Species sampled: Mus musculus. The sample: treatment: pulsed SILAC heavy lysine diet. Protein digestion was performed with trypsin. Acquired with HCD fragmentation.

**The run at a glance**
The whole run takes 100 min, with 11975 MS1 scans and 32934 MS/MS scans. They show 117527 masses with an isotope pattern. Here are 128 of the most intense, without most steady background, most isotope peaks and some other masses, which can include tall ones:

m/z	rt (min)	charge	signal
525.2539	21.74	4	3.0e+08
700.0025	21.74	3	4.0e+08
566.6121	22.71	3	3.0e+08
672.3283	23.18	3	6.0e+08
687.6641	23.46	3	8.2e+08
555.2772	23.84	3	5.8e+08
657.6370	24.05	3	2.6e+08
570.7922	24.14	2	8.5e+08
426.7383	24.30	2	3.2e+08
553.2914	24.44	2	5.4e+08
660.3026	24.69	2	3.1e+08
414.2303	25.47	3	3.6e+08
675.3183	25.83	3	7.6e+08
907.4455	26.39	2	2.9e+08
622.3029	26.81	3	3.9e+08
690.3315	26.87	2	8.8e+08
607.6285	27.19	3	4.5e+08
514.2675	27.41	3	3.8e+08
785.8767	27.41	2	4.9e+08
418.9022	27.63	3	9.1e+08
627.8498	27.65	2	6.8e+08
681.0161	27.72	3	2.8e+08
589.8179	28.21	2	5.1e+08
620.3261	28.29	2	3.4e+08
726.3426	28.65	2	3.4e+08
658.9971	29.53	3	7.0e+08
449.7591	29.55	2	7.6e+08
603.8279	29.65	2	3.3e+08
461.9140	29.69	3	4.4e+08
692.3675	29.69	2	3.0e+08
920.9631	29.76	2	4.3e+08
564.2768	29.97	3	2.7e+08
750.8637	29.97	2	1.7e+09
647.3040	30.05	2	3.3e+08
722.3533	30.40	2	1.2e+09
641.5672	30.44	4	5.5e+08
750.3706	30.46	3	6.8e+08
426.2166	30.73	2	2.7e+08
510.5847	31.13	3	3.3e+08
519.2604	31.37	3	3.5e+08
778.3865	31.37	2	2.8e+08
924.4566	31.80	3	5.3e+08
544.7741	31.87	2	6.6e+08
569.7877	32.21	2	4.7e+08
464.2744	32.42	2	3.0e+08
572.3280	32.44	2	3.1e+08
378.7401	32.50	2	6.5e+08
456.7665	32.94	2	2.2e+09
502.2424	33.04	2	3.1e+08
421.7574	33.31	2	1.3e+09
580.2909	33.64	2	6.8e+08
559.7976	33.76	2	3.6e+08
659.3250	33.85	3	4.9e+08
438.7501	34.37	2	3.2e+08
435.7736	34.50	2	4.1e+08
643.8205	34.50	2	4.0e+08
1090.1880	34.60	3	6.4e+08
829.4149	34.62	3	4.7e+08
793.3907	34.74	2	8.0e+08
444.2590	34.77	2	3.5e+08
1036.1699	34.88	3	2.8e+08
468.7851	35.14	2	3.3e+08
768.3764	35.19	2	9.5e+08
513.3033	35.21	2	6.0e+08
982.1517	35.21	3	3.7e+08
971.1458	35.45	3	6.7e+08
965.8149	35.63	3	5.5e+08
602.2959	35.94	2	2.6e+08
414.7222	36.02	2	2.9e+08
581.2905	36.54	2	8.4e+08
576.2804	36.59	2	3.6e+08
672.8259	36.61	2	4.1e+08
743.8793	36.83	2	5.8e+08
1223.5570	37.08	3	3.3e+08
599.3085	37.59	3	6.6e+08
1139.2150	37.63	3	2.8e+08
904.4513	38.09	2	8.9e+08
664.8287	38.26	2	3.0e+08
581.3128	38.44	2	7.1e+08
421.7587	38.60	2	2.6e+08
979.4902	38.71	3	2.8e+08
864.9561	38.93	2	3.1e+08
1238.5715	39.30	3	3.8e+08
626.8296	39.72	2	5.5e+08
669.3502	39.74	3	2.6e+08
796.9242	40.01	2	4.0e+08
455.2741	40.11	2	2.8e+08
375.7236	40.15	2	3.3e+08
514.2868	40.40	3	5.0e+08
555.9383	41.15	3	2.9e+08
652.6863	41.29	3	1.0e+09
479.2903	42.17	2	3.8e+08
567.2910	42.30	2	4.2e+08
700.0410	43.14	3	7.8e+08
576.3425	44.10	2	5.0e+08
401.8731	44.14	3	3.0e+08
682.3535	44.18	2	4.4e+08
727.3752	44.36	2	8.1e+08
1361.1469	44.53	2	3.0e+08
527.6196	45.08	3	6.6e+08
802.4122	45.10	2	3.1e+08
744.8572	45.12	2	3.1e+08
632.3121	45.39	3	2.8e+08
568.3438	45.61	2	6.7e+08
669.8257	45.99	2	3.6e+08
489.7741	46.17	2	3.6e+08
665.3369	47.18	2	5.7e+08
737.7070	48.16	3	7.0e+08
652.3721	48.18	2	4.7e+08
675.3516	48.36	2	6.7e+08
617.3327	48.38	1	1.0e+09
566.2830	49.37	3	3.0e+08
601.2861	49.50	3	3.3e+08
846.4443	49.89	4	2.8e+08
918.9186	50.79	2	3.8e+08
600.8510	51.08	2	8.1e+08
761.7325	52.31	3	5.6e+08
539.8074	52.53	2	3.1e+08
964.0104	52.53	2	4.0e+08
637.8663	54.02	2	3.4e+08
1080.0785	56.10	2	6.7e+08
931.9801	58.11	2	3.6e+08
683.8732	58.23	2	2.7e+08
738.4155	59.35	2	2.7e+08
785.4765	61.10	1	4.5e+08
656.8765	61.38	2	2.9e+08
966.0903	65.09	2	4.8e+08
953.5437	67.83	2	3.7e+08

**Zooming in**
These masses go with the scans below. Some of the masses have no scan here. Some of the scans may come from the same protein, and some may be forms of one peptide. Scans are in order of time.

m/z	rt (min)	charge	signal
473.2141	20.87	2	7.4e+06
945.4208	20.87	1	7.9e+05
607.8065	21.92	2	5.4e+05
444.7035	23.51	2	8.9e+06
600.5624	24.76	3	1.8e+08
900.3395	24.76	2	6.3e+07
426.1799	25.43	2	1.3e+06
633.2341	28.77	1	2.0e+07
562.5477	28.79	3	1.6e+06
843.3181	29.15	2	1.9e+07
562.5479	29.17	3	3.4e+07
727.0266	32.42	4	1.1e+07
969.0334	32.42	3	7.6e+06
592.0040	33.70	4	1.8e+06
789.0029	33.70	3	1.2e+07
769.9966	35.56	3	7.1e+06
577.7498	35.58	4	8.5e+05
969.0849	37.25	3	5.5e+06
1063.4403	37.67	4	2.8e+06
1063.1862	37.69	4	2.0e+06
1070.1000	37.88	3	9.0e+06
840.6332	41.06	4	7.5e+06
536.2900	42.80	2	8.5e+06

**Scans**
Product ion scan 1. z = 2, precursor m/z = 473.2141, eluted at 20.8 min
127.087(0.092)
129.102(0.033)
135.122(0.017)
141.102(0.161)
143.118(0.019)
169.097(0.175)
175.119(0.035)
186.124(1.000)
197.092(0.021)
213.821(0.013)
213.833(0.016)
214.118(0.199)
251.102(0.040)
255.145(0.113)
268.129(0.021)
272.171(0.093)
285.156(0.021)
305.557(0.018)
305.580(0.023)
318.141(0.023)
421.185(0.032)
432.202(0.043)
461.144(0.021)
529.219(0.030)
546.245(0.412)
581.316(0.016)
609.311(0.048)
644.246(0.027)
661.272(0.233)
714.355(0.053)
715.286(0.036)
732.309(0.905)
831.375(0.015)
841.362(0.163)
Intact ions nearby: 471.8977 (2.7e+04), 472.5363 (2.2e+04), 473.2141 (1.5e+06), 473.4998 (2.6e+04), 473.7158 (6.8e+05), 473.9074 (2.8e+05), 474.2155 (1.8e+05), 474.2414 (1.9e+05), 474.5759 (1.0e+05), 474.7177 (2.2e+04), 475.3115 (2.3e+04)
Call: NVADNC(cam)PR [99%]
Source protein: Cartilage oligomeric matrix protein (Comp, Q9R0G6)
Assigned peaks: a2 = 186.124 | y6 = 732.309 | y4 = 546.245 | y5 = 661.272 | b2 = 214.118 | y2-NH3 = 255.145 | y2 = 272.171 | y3 = 432.202 | y6-NH3 = 715.286 | y1 = 175.119 | y4-NH3 = 529.219 | y5-NH3 = 644.246 | b2-NH3 = 197.092 | b3-NH3 = 268.129 | ADNC(cam) internal = 461.144 | b3 = 285.156 | y7 = 831.375

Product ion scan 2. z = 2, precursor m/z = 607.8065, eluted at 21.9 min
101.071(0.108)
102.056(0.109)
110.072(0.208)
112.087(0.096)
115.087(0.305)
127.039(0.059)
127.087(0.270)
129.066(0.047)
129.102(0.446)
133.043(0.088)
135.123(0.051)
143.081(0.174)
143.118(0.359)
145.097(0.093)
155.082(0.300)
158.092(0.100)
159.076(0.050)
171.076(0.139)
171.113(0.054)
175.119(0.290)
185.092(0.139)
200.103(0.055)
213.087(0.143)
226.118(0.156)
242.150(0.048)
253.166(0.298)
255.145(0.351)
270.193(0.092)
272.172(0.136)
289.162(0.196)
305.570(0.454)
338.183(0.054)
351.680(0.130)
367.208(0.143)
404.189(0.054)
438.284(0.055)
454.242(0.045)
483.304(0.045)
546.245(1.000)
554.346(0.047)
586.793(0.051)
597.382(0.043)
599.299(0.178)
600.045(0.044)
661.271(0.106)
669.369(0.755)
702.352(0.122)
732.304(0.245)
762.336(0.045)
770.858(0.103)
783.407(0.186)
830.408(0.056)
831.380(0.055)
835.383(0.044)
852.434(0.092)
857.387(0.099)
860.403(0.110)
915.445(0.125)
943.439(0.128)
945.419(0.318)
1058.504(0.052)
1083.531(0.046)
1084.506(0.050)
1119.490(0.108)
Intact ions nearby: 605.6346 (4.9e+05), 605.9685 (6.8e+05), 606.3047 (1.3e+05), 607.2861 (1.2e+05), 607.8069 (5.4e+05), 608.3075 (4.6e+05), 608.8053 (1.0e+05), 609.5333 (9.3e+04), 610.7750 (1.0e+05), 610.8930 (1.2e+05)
Relative to scan 1, this peptide measures about 269.18 Da heavier. The peaks in common include that scan's y1, y2, y4, y5, y6 and y7. Shifted by that mass: that scan's b2 to 483.304 (b4 here), b3 to 554.346 (b5 here).
Call: IRNVADNC(cam)PR [99%]
Source protein: Cartilage oligomeric matrix protein (Comp, Q9R0G6)
Assigned peaks: y4 = 546.245 | b6 = 669.369 | VA-CO internal = 143.118 | y2-NH3 = 255.145 | y8 = 945.419 | b2-NH3 = 253.166 | y1 = 175.119 | y6 = 732.304 | b7 = 783.407 | precursor-NH3(2+) = 599.299 | b3-NH3 = 367.208 | y2 = 272.172 | b8 = 943.439 | a8 = 915.445 | y5 = 661.271 | y1-NH3 = 158.092 | imm. R-NH3 = 112.087 | b2 = 270.193 | imm. C(cam) = 133.043 | y7 = 831.380 | VA internal = 171.113 | y9-NH3 = 1084.506 | b5 = 554.346 | b4 = 483.304

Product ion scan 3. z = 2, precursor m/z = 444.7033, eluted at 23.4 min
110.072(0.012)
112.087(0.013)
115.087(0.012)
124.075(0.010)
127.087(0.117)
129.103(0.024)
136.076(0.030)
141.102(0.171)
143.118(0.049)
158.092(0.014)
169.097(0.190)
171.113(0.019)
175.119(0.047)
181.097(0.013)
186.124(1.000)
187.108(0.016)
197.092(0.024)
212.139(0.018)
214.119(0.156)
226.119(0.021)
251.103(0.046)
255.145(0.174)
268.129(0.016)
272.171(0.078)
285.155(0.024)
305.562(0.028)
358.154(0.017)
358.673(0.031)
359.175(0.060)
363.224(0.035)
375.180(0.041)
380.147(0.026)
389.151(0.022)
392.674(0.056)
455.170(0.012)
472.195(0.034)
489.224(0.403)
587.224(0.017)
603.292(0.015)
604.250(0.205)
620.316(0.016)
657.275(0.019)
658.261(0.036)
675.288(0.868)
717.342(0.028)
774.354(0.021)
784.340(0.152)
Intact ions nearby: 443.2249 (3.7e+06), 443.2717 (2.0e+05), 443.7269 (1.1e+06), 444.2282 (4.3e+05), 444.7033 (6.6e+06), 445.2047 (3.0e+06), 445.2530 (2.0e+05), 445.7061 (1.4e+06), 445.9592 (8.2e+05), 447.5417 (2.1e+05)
Relative to scan 1, this peptide measures about 57.02 Da lighter. Recurring here: that scan's b2, b3, y1 and y2. Shifted by that mass: scan 1's y3 to 375.180, y4 to 489.224, y5 to 604.250, y6 to 675.288, y7 to 774.354.
Call: NVADNCPR [99%]
Source protein: Cartilage oligomeric matrix protein (Comp, Q9R0G6)
Assigned peaks: a2 = 186.124 | y6 = 675.288 | y4 = 489.224 | y5 = 604.250 | y2-NH3 = 255.145 | b2 = 214.119 | y2 = 272.171 | VA-CO internal = 143.118 | y1 = 175.119 | y3 = 375.180 | y6-NH3 = 658.261 | y4-NH3 = 472.195 | b3 = 285.155 | b2-NH3 = 197.092 | y7 = 774.354 | VA internal = 171.113 | y6-H2O = 657.275 | y3-NH3 = 358.154 | y5-NH3 = 587.224 | b3-NH3 = 268.129 | y1-NH3 = 158.092 | imm. R-NH3 = 112.087

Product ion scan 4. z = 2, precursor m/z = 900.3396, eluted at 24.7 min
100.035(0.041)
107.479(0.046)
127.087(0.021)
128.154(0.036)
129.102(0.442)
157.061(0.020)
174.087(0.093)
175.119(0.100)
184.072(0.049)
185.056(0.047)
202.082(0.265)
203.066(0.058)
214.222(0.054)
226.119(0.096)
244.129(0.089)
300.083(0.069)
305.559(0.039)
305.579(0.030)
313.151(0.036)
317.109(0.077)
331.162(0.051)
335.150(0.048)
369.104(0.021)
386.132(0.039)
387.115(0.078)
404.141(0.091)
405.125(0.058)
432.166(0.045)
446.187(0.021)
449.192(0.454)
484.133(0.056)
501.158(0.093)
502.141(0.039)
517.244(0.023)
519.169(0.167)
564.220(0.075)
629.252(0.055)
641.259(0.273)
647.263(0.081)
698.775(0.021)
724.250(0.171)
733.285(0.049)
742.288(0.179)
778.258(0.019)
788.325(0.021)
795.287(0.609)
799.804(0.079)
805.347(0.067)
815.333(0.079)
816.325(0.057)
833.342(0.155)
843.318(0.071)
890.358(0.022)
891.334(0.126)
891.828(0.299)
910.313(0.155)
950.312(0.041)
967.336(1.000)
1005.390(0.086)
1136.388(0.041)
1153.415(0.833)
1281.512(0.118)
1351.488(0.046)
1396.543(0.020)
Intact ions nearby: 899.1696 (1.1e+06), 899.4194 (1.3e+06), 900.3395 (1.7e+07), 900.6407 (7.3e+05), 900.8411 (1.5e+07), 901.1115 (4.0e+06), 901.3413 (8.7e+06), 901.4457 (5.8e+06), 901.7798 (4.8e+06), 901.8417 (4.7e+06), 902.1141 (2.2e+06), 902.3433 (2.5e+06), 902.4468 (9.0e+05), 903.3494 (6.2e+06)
Call: NSDSDKWGDAC(cam)DNC(cam)R [99%]
Source protein: Cartilage oligomeric matrix protein (Comp, Q9R0G6)
Assigned peaks: y8 = 967.336 | y9 = 1153.415 | y6 = 795.287 | y3 = 449.192 | precursor-NH3(2+) = 891.828 | y10(2+) = 641.259 | b2 = 202.082 | y12(2+) = 742.288 | y5 = 724.250 | b5 = 519.169 | b7 = 833.342 | y7 = 910.313 | precursor-H2O(2+) = 891.334 | y10 = 1281.512 | y1 = 175.119 | a2 = 174.087 | b5-H2O = 501.158 | b4 = 404.141 | DK internal = 244.129 | b9 = 1005.390 | b6 = 647.263 | b7-H2O = 815.333 | y13(2+) = 799.804 | b4-NH3 = 387.115 | b3 = 317.109 | y4 = 564.220 | y14(2+) = 843.318 | b3-NH3 = 300.083 | a7 = 805.347 | SD internal = 203.066 | SDSD internal = 405.125 | b6-H2O = 629.252 | SDK internal = 331.162 | y12-H2O(2+) = 733.285 | b2-H2O = 184.072 | y2 = 335.150 | b2-NH3 = 185.056 | b12 = 1351.488 | y3-NH3 = 432.166 | y9-NH3 = 1136.388 | y8-NH3 = 950.312 | b5-NH3 = 502.141 | b4-H2O = 386.132 | SDK-H2O internal = 313.151 | SDKW internal = 517.244 | b8 = 890.358 | y11(2+) = 698.775 | DSDK internal = 446.187 | y11 = 1396.543 | y6-NH3 = 778.258

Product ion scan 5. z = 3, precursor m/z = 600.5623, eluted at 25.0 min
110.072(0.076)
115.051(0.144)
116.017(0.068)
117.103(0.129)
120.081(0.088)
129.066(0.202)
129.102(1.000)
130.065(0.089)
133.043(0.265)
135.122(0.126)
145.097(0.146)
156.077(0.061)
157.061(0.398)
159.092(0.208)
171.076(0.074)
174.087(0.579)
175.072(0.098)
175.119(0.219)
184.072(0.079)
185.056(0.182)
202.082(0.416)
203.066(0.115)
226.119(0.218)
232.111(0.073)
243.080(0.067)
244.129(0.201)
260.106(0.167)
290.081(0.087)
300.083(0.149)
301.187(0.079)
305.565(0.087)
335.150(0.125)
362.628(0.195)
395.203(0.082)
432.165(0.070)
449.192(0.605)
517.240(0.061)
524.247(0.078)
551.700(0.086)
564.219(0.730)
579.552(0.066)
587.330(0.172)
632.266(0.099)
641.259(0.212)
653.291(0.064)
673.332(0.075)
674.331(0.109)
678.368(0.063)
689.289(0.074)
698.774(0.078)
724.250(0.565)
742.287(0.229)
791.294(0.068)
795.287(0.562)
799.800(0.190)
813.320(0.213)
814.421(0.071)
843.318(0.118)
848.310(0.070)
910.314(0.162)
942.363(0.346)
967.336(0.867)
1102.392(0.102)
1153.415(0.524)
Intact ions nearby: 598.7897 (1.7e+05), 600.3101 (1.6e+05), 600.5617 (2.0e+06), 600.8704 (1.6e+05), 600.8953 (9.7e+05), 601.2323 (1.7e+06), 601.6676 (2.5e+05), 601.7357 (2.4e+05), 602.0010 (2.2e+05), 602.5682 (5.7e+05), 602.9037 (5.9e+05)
The same neutral mass as scan 4, in a different charge state and at about the same time. Recurring here: that scan's y7, y8, y9, y10(2+), y11(2+), y12(2+), y13(2+) and y14(2+).
Call: NSDSDKWGDAC(cam)DNC(cam)R [99%]
Source protein: Cartilage oligomeric matrix protein (Comp, Q9R0G6)
Assigned peaks: y8 = 967.336 | y4 = 564.219 | y3 = 449.192 | a2 = 174.087 | y5 = 724.250 | y6 = 795.287 | y9 = 1153.415 | b2 = 202.082 | imm. C(cam) = 133.043 | y12(2+) = 742.287 | y1 = 175.119 | y10(2+) = 641.259 | imm. W = 159.092 | DK internal = 244.129 | y5(2+) = 362.628 | y13(2+) = 799.800 | b2-NH3 = 185.056 | y7 = 910.314 | b3-NH3 = 300.083 | y2 = 335.150 | y14(2+) = 843.318 | SD internal = 203.066 | SD-CO internal = 175.072 | b2-H2O = 184.072 | y11(2+) = 698.774 | y3-NH3 = 432.165 | y13-NH3(2+) = 791.294 | SDKW internal = 517.240

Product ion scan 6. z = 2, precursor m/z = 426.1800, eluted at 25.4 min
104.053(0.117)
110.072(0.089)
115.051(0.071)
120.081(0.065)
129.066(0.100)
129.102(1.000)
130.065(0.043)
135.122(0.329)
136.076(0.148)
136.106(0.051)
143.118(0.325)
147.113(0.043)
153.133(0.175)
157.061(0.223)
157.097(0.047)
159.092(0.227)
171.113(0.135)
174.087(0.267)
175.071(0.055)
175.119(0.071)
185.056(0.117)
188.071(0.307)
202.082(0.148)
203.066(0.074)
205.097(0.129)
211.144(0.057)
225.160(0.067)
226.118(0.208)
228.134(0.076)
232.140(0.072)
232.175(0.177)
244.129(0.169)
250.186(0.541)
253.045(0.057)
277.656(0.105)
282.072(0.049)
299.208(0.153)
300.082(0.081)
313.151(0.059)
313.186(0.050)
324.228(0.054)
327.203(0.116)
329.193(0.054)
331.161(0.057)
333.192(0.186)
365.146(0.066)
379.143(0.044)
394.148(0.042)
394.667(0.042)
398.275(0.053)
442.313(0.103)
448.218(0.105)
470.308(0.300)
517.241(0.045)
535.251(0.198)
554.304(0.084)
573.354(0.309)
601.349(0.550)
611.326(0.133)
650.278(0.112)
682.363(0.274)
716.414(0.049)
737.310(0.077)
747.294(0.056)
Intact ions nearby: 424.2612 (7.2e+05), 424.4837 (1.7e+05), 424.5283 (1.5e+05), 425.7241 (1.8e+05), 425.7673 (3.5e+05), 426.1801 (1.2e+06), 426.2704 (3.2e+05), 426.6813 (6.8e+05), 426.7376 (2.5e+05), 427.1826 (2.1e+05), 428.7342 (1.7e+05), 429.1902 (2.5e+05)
Relative to scan 4, the neutral mass is about 948.32 Da lighter. Recurring here: that scan's b2. Moved by the same mass: scan 4's y9 to 205.097 (y1 here), y10 to 333.192 (y2 here), y11 to 448.218 (y3 here).
Call: NSDSDKW [99%]
Source protein: Cartilage oligomeric matrix protein (Comp, Q9R0G6)
Assigned peaks: a2 = 174.087 | imm. W = 159.092 | y4 = 535.251 | y2 = 333.192 | b2 = 202.082 | y1 = 205.097 | b2-NH3 = 185.056 | y5 = 650.278 | y3 = 448.218 | b3-NH3 = 300.082 | y6 = 737.310 | y4-H2O = 517.241

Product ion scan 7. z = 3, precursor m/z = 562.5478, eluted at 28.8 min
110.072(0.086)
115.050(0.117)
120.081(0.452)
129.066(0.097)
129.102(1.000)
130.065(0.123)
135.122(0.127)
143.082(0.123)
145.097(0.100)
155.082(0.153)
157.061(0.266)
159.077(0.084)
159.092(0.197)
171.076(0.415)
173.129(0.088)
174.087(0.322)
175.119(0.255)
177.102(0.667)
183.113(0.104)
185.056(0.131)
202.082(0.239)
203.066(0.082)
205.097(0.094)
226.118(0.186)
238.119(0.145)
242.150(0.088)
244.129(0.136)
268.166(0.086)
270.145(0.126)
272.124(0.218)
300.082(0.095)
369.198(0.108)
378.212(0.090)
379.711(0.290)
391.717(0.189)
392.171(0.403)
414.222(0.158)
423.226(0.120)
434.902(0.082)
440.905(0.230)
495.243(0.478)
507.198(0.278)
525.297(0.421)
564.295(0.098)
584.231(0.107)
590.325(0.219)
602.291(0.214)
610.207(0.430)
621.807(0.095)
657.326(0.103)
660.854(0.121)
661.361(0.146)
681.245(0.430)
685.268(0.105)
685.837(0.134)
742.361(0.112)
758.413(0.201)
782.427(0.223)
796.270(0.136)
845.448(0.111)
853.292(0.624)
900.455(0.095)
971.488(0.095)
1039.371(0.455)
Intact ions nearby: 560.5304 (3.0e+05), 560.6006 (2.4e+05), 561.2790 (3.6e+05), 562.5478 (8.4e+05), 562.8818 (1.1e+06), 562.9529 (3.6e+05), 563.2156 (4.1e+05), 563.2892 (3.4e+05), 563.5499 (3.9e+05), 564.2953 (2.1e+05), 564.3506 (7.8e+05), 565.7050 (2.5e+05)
Against scan 4, this peptide measures about 114.04 Da lighter. The peaks in common include scan 4's b2 and y1. Shifted by that mass: scan 4's y5 to 610.207, y6 to 681.245, y7 to 796.270, y8 to 853.292, y9 to 1039.371.
Call: NSDSDKWGDACDNCR [99%]
Source protein: Cartilage oligomeric matrix protein (Comp, Q9R0G6)
Assigned peaks: y8 = 853.292 | y9 = 1039.371 | y6 = 681.245 | y5 = 610.207 | y3 = 392.171 | a2 = 174.087 | y4 = 507.198 | y1 = 175.119 | b2 = 202.082 | imm. W = 159.092 | y7 = 796.270 | b2-NH3 = 185.056 | y10(2+) = 584.231 | y12(2+) = 685.268 | b3-NH3 = 300.082

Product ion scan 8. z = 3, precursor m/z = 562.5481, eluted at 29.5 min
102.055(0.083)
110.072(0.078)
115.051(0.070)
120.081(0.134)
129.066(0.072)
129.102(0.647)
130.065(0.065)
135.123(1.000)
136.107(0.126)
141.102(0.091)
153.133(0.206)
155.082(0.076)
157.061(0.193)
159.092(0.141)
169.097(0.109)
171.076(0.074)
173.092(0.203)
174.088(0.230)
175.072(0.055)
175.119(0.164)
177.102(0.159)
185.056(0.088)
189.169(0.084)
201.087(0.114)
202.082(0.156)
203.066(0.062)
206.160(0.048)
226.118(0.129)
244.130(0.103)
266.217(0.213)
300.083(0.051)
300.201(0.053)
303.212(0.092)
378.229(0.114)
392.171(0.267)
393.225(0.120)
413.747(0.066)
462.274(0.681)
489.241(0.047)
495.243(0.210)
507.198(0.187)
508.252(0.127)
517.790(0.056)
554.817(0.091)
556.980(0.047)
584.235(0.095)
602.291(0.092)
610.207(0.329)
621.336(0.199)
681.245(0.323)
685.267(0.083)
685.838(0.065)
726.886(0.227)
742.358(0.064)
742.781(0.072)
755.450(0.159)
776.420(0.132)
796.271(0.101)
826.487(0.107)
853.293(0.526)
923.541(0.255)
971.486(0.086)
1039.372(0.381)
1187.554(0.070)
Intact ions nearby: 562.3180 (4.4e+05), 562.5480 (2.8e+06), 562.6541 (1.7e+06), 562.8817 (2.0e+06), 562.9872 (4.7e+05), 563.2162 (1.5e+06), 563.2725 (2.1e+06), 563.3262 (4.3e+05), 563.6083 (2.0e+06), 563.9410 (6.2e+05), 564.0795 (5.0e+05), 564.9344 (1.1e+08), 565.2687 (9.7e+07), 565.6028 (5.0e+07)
Same precursor as scan 7. Recurring here: that scan's y4, y5, y6, y7, y8, y9, y10(2+) and y12(2+).
Call: NSDSDKWGDACDNCR [99%]
Source protein: Cartilage oligomeric matrix protein (Comp, Q9R0G6)
Assigned peaks: y8 = 853.293 | y9 = 1039.372 | y5 = 610.207 | y6 = 681.245 | y3 = 392.171 | a2 = 174.088 | y4 = 507.198 | y1 = 175.119 | b2 = 202.082 | imm. W = 159.092 | y7 = 796.271 | y10(2+) = 584.235 | b2-NH3 = 185.056 | y12(2+) = 685.267 | y13(2+) = 742.781 | b3-NH3 = 300.083

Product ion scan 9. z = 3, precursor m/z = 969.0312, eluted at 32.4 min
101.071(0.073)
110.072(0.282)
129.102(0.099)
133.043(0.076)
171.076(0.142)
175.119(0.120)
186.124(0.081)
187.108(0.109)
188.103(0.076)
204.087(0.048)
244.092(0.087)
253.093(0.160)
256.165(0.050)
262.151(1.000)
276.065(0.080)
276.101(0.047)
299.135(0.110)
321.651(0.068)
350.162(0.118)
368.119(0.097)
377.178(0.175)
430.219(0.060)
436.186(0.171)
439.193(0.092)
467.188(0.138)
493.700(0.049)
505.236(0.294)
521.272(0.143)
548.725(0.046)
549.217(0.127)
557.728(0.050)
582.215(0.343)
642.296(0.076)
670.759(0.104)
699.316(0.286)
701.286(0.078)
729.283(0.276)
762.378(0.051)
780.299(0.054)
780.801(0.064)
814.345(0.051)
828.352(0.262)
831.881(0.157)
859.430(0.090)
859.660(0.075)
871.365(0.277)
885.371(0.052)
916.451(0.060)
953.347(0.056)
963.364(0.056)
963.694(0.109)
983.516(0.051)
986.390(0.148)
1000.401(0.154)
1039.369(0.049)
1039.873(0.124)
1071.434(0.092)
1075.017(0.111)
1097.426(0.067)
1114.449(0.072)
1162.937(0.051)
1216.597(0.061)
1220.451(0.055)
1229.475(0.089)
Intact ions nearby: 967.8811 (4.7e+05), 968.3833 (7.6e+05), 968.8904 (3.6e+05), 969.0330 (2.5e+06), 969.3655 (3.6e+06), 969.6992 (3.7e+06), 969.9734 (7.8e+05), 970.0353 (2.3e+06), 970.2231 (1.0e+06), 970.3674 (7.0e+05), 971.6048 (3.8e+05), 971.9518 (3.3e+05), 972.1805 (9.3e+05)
Call: DVDHDFVGDAC(cam)DSDQDQDGDGHQDSR [99%]
Source protein: Cartilage oligomeric matrix protein (Comp, Q9R0G6)
Assigned peaks: y2 = 262.151 | b5 = 582.215 | y4 = 505.236 | y6 = 699.316 | imm. H = 110.072 | y8 = 871.365 | b6 = 729.283 | b7 = 828.352 | y3 = 377.178 | y8(2+) = 436.186 | DH internal = 253.093 | b9 = 1000.401 | y9 = 986.390 | b4 = 467.188 | y10-NH3(2+) = 549.217 | y1 = 175.119 | y6(2+) = 350.162 | precursor-NH3(3+) M+1 = 963.694 | a2 = 187.108 | y12-NH3(2+) = 670.759 | DHD internal = 368.119 | a4 = 439.193 | b10 = 1071.434 | y11 = 1229.475 | DQ internal = 244.092 | C(cam)D internal = 276.065 | a6 = 701.286 | imm. C(cam) = 133.043 | y5 = 642.296 | imm. Q = 101.071 | y10 = 1114.449 | y5(2+) = 321.651 | y10-NH3 = 1097.426 | y14(2+) M+1 = 780.801 | y17(2+) = 953.347 | precursor-NH3(3+) = 963.364 | y14(2+) = 780.299 | b8 = 885.371 | y7 = 814.345 | y10(2+) = 557.728 | y19(2+) = 1039.369 | y9(2+) = 493.700 | y10-H2O(2+) = 548.725

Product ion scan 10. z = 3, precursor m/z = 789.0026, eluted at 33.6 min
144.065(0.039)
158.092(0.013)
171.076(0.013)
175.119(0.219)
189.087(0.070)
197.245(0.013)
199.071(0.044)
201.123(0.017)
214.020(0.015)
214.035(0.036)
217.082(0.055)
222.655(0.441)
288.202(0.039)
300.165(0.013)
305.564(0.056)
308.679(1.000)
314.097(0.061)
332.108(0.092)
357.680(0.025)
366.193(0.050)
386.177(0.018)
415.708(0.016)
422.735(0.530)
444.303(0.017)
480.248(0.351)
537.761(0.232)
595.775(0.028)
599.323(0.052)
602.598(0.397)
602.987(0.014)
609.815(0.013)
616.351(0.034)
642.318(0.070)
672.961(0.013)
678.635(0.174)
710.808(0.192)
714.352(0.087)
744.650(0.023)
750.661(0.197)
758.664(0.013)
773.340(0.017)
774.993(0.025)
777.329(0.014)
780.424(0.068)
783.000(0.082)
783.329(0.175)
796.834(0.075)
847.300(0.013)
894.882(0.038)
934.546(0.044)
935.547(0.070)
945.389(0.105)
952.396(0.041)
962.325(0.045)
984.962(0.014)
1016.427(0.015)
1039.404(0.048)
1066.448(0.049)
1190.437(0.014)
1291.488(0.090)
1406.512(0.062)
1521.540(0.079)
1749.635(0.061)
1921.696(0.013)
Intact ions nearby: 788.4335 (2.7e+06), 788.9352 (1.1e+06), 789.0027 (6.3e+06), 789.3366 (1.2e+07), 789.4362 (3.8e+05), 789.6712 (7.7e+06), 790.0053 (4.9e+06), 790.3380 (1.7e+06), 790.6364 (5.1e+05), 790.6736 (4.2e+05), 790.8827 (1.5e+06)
Call: DTDLDGRGDAC(cam)DDDIDGDRIR [99%]
Source protein: Cartilage oligomeric matrix protein (Comp, Q9R0G6)
Assigned peaks: y5(2+) = 308.679 | y7(2+) = 422.735 | y3(2+) = 222.655 | y8(2+) = 480.248 | y9(2+) = 537.761 | y1 = 175.119 | y20(3+) = 750.661 | y12(2+) = 710.808 | precursor-NH3(3+) = 783.329 | y18(3+) = 678.635 | b9 = 945.389 | b3 = 332.108 | b12 = 1291.488 | y6-NH3 = 714.352 | precursor-H2O(3+) = 783.000 | b14 = 1521.540 | y14(2+) = 796.834 | a2 = 189.087 | b13 = 1406.512 | b3-H2O = 314.097 | b16 = 1749.635 | b2 = 217.082 | y5-NH3 = 599.323 | y6(2+) = 366.193 | y19-NH3(2+) = 1066.448 | b19(2+) = 1039.404 | b2-H2O = 199.071 | y17-NH3(2+) = 952.396 | y2 = 288.202 | y16-NH3(2+) = 894.882 | y5 = 616.351 | y6-NH3(2+) = 357.680 | DGRG internal = 386.177 | y3 = 444.303 | b7 = 773.340 | b10 = 1016.427 | y1-NH3 = 158.092 | b18 = 1921.696 | y5-NH3(2+) = 300.165

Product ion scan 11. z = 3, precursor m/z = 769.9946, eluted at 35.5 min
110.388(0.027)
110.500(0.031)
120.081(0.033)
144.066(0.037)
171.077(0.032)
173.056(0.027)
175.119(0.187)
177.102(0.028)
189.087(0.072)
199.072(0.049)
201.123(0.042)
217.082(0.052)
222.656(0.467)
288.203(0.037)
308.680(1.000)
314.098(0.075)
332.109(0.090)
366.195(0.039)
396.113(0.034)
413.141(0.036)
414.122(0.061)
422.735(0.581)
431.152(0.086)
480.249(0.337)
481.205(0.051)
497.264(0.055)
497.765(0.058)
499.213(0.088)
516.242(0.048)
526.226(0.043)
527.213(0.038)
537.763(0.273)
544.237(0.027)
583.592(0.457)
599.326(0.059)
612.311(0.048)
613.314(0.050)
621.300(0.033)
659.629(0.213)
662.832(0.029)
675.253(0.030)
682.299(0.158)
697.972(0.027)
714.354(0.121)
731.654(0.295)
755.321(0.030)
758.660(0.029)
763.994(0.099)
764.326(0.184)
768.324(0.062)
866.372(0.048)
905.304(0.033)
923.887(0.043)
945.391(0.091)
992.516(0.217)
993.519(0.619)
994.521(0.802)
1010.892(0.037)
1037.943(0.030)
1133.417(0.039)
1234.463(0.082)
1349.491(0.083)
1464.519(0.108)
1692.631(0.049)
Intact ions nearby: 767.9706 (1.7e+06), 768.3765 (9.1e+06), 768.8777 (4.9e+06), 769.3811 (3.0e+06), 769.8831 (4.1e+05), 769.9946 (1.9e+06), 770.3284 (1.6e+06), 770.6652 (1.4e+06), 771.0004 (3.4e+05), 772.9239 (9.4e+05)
Compared with scan 10, the neutral mass is about 57.02 Da lighter. Shared peaks include that scan's y1, y2, y3(2+), y5(2+), y6(2+), y7(2+), y8(2+) and y9(2+). Moved by the same mass, divided by the ion's charge: that scan's b12 to 1234.463, b13 to 1349.491, b14 to 1464.519, b16 to 1692.631, b19(2+) to 1010.892.
Call: DTDLDGRGDACDDDIDGDRIR [99%]
Source protein: Cartilage oligomeric matrix protein (Comp, Q9R0G6)
Assigned peaks: y5(2+) = 308.680 | y7(2+) = 422.735 | y3(2+) = 222.656 | y8(2+) = 480.249 | y20(3+) = 731.654 | y9(2+) = 537.763 | y18(3+) = 659.629 | y1 = 175.119 | precursor-NH3(3+) = 764.326 | y12(2+) = 682.299 | y6-NH3 = 714.354 | b14 = 1464.519 | precursor-H2O(3+) = 763.994 | b9 = 945.391 | b3 = 332.109 | b13 = 1349.491 | b12 = 1234.463 | b3-H2O = 314.098 | a2 = 189.087 | y14(2+) = 768.324 | y5-NH3 = 599.326 | b2 = 217.082 | b16 = 1692.631 | b2-H2O = 199.072 | y16-NH3(2+) = 866.372 | y17-NH3(2+) = 923.887 | y6(2+) = 366.195 | b19(2+) = 1010.892 | y2 = 288.203 | y19-NH3(2+) = 1037.943 | b13(2+) = 675.253 | DG internal = 173.056 | y19(3+) = 697.972

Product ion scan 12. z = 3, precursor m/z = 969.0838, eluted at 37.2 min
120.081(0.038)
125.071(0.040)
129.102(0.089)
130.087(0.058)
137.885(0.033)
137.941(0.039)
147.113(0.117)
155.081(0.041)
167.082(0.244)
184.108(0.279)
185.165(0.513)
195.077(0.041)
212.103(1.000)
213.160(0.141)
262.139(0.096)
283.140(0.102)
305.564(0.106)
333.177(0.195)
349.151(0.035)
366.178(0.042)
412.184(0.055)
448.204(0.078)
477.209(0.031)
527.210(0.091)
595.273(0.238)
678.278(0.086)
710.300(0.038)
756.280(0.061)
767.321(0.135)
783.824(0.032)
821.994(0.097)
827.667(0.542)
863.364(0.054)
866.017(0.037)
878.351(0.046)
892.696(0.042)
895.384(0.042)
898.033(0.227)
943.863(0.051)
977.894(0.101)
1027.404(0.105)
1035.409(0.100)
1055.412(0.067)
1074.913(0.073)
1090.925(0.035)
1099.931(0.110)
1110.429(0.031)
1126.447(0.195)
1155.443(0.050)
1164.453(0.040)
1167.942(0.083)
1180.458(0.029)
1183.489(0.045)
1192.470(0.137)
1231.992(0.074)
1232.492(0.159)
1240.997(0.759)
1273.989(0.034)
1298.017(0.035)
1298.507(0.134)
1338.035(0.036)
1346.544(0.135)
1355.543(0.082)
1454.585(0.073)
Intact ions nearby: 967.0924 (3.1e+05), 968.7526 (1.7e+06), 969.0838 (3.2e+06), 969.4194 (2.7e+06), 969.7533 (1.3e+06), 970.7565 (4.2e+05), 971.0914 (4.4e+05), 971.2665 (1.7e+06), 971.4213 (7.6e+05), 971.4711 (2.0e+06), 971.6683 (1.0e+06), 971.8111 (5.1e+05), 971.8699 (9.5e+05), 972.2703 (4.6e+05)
Call: LVPNPGQEDNDRDGVGDAC(cam)QGDFDADK isolated at M+1 [99%]
Source protein: Cartilage oligomeric matrix protein (Comp, Q9R0G6)
Assigned peaks: PN internal = 212.103 | y23(2+) = 1240.997 | a2 = 185.165 | PN-CO internal = 184.108 | y5 = 595.273 | y25(3+) = 898.033 | y3 = 333.177 | y10 = 1126.447 | y23-NH3(2+) = 1232.492 | b2 = 213.160 | y22(2+) = 1192.470 | y7 = 767.321 | y25(2+) = 1346.544 | y12 = 1298.507 | y1 = 147.113 | y20(2+) = 1099.931 | PGQ internal = 283.140 | y18(2+) = 977.894 | y19(2+) = 1035.409 | y2 = 262.139 | PGQED internal = 527.210 | y1-H2O = 129.102 | y4 = 448.204 | y23-H2O(2+) = 1231.992 | y14 = 1454.585 | y9 = 1055.412 | y1-NH3 = 130.087 | PGQE internal = 412.184 | y16(2+) = 863.364 | y21-NH3(2+) = 1155.443 | y8-NH3 = 878.351 | PNPG internal = 366.178 | y8 = 895.384 | PG internal = 155.081 | imm. F = 120.081 | y6 = 710.300 | y25-NH3(2+) = 1338.035 | y24(2+) = 1298.017 | y20-H2O(2+) = 1090.925

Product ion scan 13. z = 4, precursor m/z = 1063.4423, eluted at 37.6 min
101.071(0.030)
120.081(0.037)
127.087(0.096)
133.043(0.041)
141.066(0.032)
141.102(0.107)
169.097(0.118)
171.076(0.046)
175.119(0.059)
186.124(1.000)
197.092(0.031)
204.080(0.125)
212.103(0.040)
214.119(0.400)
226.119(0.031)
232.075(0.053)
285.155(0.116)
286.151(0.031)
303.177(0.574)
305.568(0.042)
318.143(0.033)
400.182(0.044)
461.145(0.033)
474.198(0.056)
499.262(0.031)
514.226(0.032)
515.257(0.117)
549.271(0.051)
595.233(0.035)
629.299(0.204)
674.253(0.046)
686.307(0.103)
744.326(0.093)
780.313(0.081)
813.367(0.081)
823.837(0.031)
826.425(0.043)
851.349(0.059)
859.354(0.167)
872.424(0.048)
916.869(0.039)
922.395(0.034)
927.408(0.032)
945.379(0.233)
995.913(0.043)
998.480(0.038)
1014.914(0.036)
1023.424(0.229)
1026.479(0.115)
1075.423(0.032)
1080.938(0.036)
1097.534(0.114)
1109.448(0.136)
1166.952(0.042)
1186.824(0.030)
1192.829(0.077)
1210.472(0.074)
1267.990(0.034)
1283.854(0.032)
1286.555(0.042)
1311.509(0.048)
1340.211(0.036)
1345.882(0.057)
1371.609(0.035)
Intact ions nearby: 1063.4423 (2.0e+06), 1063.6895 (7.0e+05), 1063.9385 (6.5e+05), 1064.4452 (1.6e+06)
Call: NVADNC(cam)PRVPNFDQSDSDGDGVGDAC(cam)DNC(cam)PQKDNPDQR isolated at M+2 [95%]
Source protein: Cartilage oligomeric matrix protein (Comp, Q9R0G6)
Assigned peaks: a2 = 186.124 | y2 = 303.177 | b2 = 214.119 | y16(2+) = 945.379 | y18(2+) = 1023.424 | y5 = 629.299 | y14(2+) = 859.354 | y20(2+) = 1109.448 | AC(cam)-CO internal = 204.080 | y4 = 515.257 | b3 = 285.155 | b9 = 1026.479 | y9 = 1097.534 | y11(2+) = 686.307 | y6 = 744.326 | y22(2+) = 1210.472 | y1 = 175.119 | y36(3+) = 1345.882 | PNFD internal = 474.198 | AC(cam) internal = 232.075 | y9(2+) = 549.271 | y7 = 872.424 | y24(2+) = 1311.509 | b6 = 674.253 | b4 = 400.182 | y21(2+) = 1166.952 | imm. C(cam) = 133.043 | PN internal = 212.103 | y15(2+) = 916.869 | a9 = 998.480 | imm. F = 120.081 | y18-NH3(2+) = 1014.914 | y19(2+) = 1080.938 | y11 = 1371.609 | y23(2+) = 1267.990 | ADNC(cam) internal = 461.145 | b5 = 514.226 | b8 = 927.408 | y34(3+) = 1283.854 | y2-NH3 = 286.151 | PQ internal = 226.119 | y13(2+) = 823.837 | b2-NH3 = 197.092 | imm. Q = 101.071

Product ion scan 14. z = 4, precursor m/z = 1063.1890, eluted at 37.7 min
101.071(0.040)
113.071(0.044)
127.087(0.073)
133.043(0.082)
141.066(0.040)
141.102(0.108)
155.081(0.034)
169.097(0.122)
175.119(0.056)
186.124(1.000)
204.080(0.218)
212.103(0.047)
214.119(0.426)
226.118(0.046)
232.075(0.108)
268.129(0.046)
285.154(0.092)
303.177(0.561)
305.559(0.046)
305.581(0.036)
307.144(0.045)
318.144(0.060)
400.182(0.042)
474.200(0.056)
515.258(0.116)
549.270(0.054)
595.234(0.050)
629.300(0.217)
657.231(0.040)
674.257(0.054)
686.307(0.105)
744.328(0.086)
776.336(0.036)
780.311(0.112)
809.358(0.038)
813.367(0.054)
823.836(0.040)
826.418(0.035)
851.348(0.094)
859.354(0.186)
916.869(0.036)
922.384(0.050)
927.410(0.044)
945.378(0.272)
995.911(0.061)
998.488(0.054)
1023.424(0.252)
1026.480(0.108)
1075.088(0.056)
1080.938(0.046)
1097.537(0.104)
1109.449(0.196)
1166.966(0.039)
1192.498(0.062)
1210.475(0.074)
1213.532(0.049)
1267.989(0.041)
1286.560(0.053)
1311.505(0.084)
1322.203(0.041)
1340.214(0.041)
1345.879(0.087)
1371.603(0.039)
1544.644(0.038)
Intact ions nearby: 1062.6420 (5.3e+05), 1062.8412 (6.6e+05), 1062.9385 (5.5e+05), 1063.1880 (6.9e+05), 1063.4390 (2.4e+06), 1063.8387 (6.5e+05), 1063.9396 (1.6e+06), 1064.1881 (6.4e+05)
Call: NVADNC(cam)PRVPNFDQSDSDGDGVGDAC(cam)DNC(cam)PQKDNPDQR isolated at M+1 [95%]
Source protein: Cartilage oligomeric matrix protein (Comp, Q9R0G6)
Assigned peaks: a2 = 186.124 | y2 = 303.177 | b2 = 214.119 | y16(2+) = 945.378 | y18(2+) = 1023.424 | AC(cam)-CO internal = 204.080 | y5 = 629.300 | y20(2+) = 1109.449 | y14(2+) = 859.354 | y4 = 515.258 | b9 = 1026.480 | AC(cam) internal = 232.075 | y11(2+) = 686.307 | y9 = 1097.537 | b3 = 285.154 | y36(3+) = 1345.879 | y6 = 744.328 | y24(2+) = 1311.505 | imm. C(cam) = 133.043 | y22(2+) = 1210.475 | y32(3+) = 1192.498 | y29(3+) = 1075.088 | y1 = 175.119 | PNFD internal = 474.200 | y9(2+) = 549.270 | b6 = 674.257 | a9 = 998.488 | PN internal = 212.103 | b3-NH3 = 268.129 | PQ internal = 226.118 | y19(2+) = 1080.938 | b8 = 927.410 | b4 = 400.182 | y35(3+) = 1322.203 | y23(2+) = 1267.989 | y13(2+) = 823.836 | imm. Q = 101.071 | b6-NH3 = 657.231 | y21(2+) = 1166.966 | y11 = 1371.603 | y15(2+) = 916.869

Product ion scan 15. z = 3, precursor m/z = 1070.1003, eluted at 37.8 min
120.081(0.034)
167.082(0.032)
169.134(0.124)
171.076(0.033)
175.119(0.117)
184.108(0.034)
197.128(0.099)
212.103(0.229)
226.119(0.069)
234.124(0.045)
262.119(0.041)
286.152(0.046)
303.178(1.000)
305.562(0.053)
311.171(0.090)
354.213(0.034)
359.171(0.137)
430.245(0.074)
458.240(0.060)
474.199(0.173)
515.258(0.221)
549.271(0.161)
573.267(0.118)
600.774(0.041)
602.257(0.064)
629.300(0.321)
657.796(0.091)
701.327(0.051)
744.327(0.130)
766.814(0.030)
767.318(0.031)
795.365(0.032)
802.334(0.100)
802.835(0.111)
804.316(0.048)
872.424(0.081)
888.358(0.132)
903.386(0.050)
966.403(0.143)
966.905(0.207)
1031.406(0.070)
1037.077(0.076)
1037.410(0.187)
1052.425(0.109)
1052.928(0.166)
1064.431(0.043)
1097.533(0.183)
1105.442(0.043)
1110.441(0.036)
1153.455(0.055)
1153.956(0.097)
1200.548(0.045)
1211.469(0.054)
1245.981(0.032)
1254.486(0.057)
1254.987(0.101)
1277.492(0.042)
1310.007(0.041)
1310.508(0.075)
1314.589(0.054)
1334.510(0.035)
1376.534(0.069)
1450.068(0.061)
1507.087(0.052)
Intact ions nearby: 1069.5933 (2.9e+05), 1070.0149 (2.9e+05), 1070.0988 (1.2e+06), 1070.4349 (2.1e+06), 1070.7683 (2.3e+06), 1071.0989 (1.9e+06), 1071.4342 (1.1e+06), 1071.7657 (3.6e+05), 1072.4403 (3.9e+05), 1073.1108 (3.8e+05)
Call: VPNFDQSDSDGDGVGDACDNCPQKDNPDQR [99%]
Source protein: Cartilage oligomeric matrix protein (Comp, Q9R0G6)
Assigned peaks: y2 = 303.178 | y5 = 629.300 | PN internal = 212.103 | y4 = 515.258 | y18(2+) M+1 = 966.905 | y29(3+) M+1 = 1037.410 | y9 = 1097.533 | PNFD internal = 474.199 | y20(2+) M+1 = 1052.928 | y9(2+) = 549.271 | y18(2+) = 966.403 | PNF internal = 359.171 | y16(2+) = 888.358 | y6 = 744.327 | a2 = 169.134 | b5 = 573.267 | y1 = 175.119 | y14(2+) M+1 = 802.835 | y20(2+) = 1052.425 | y24(2+) M+1 = 1254.987 | y14(2+) = 802.334 | b2 = 197.128 | y22(2+) M+1 = 1153.956 | y11(2+) = 657.796 | b3 = 311.171 | y7 = 872.424 | y29(3+) = 1037.077 | y25-NH3(2+) M+1 = 1310.508 | a4 = 430.245 | PQ internal = 226.119 | PNFDQ internal = 602.257 | b4 = 458.240 | y24(2+) = 1254.486 | y22(2+) = 1153.455 | y11 = 1314.589 | b6 = 701.327 | b8 = 903.386 | y2-NH3 = 286.152 | NF-CO internal = 234.124 | y10 = 1200.548 | b10 = 1105.442 | precursor-NH3(3+) = 1064.431 | b12 = 1277.492 | y25-NH3(2+) = 1310.007 | NF internal = 262.119 | y10(2+) = 600.774 | b13 = 1334.510 | PN-CO internal = 184.108 | imm. F = 120.081 | PQK internal = 354.213 | y24-NH3(2+) = 1245.981 | y13(2+) M+1 = 767.318 | y13(2+) = 766.814

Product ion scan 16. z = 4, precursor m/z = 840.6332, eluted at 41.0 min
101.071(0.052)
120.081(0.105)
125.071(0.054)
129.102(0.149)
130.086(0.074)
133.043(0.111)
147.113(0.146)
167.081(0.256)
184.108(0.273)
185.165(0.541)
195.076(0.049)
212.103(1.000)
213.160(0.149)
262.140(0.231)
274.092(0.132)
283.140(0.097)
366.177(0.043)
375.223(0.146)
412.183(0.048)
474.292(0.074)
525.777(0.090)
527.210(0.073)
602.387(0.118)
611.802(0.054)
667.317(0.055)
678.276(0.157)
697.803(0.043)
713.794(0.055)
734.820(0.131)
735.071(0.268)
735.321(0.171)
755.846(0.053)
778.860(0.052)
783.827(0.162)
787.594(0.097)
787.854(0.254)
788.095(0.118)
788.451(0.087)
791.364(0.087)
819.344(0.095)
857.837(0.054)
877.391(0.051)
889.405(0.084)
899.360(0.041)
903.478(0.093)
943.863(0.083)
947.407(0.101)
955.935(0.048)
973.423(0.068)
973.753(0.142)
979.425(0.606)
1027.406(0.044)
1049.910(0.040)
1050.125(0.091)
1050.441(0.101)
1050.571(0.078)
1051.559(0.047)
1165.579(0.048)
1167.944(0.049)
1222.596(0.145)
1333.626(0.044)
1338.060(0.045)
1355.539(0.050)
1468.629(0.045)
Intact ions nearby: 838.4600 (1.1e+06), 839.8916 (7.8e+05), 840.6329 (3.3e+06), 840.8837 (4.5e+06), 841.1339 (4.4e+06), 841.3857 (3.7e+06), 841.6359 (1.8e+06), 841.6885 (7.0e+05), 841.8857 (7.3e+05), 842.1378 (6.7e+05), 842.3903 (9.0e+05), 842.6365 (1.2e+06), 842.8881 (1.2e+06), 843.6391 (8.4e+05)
Call: LVPNPGQEDNDRDGVGDAC(cam)QGDFDADKVIDK [99%]
Source protein: Cartilage oligomeric matrix protein (Comp, Q9R0G6)
Assigned peaks: y27(3+) = 979.425 | a2 = 185.165 | y2 = 262.140 | b2 = 213.160 | y1-H2O = 129.102 | y1 = 147.113 | y3 = 375.223 | y11 = 1222.596 | y5 = 602.387 | imm. C(cam) = 133.043 | imm. F = 120.081 | PGQ internal = 283.140 | y29(4+) = 787.594 | y8 = 903.478 | y9(2+) = 525.777 | y14(2+) = 791.364 | y7 = 788.451 | y1-NH3 = 130.086 | y4 = 474.292 | PGQED internal = 527.210 | y12-NH3(2+) = 667.317 | y11(2+) = 611.802 | y13(2+) = 755.846 | imm. Q = 101.071 | y16(2+) = 877.391 | y10 = 1165.579 | PGQE internal = 412.183 | y27(2+) = 1468.629 | y12-NH3 = 1333.626 | PNPG internal = 366.177

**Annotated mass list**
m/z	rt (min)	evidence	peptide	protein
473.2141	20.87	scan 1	NVADNC(cam)PR	Comp
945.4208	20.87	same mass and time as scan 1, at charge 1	NVADNC(cam)PR	Comp
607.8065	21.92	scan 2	IRNVADNC(cam)PR	Comp
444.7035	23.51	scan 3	NVADNCPR	Comp
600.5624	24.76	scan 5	NSDSDKWGDAC(cam)DNC(cam)R	Comp
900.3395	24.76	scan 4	NSDSDKWGDAC(cam)DNC(cam)R	Comp
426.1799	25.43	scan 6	NSDSDKW	Comp
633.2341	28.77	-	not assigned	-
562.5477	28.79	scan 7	NSDSDKWGDACDNCR	Comp
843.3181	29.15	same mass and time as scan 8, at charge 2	NSDSDKWGDACDNCR	Comp
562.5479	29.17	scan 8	NSDSDKWGDACDNCR	Comp
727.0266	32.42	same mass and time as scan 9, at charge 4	DVDHDFVGDAC(cam)DSDQDQDGDGHQDSR	Comp
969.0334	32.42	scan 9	DVDHDFVGDAC(cam)DSDQDQDGDGHQDSR	Comp
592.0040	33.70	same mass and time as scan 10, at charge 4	DTDLDGRGDAC(cam)DDDIDGDRIR	Comp
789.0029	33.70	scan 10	DTDLDGRGDAC(cam)DDDIDGDRIR	Comp
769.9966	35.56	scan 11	DTDLDGRGDACDDDIDGDRIR	Comp
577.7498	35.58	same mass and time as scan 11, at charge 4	DTDLDGRGDACDDDIDGDRIR	Comp
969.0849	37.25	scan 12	LVPNPGQEDNDRDGVGDAC(cam)QGDFDADK isolated at M+1	Comp
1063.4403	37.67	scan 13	NVADNC(cam)PRVPNFDQSDSDGDGVGDAC(cam)DNC(cam)PQKDNPDQR isolated at M+2	Comp
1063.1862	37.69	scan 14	NVADNC(cam)PRVPNFDQSDSDGDGVGDAC(cam)DNC(cam)PQKDNPDQR isolated at M+1	Comp
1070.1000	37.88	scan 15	VPNFDQSDSDGDGVGDACDNCPQKDNPDQR	Comp
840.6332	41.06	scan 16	LVPNPGQEDNDRDGVGDAC(cam)QGDFDADKVIDK	Comp
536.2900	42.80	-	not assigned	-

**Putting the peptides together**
- Scans 1, 2, 3, 4, 5, 6, 7, 8, 9, 10, 11, 12, 13, 14, 15 and 16: 10 peptides of Cartilage oligomeric matrix protein (Comp, Q9R0G6). These scans cover residues 336-350, 359-443 and 484-514 of its 755 residues.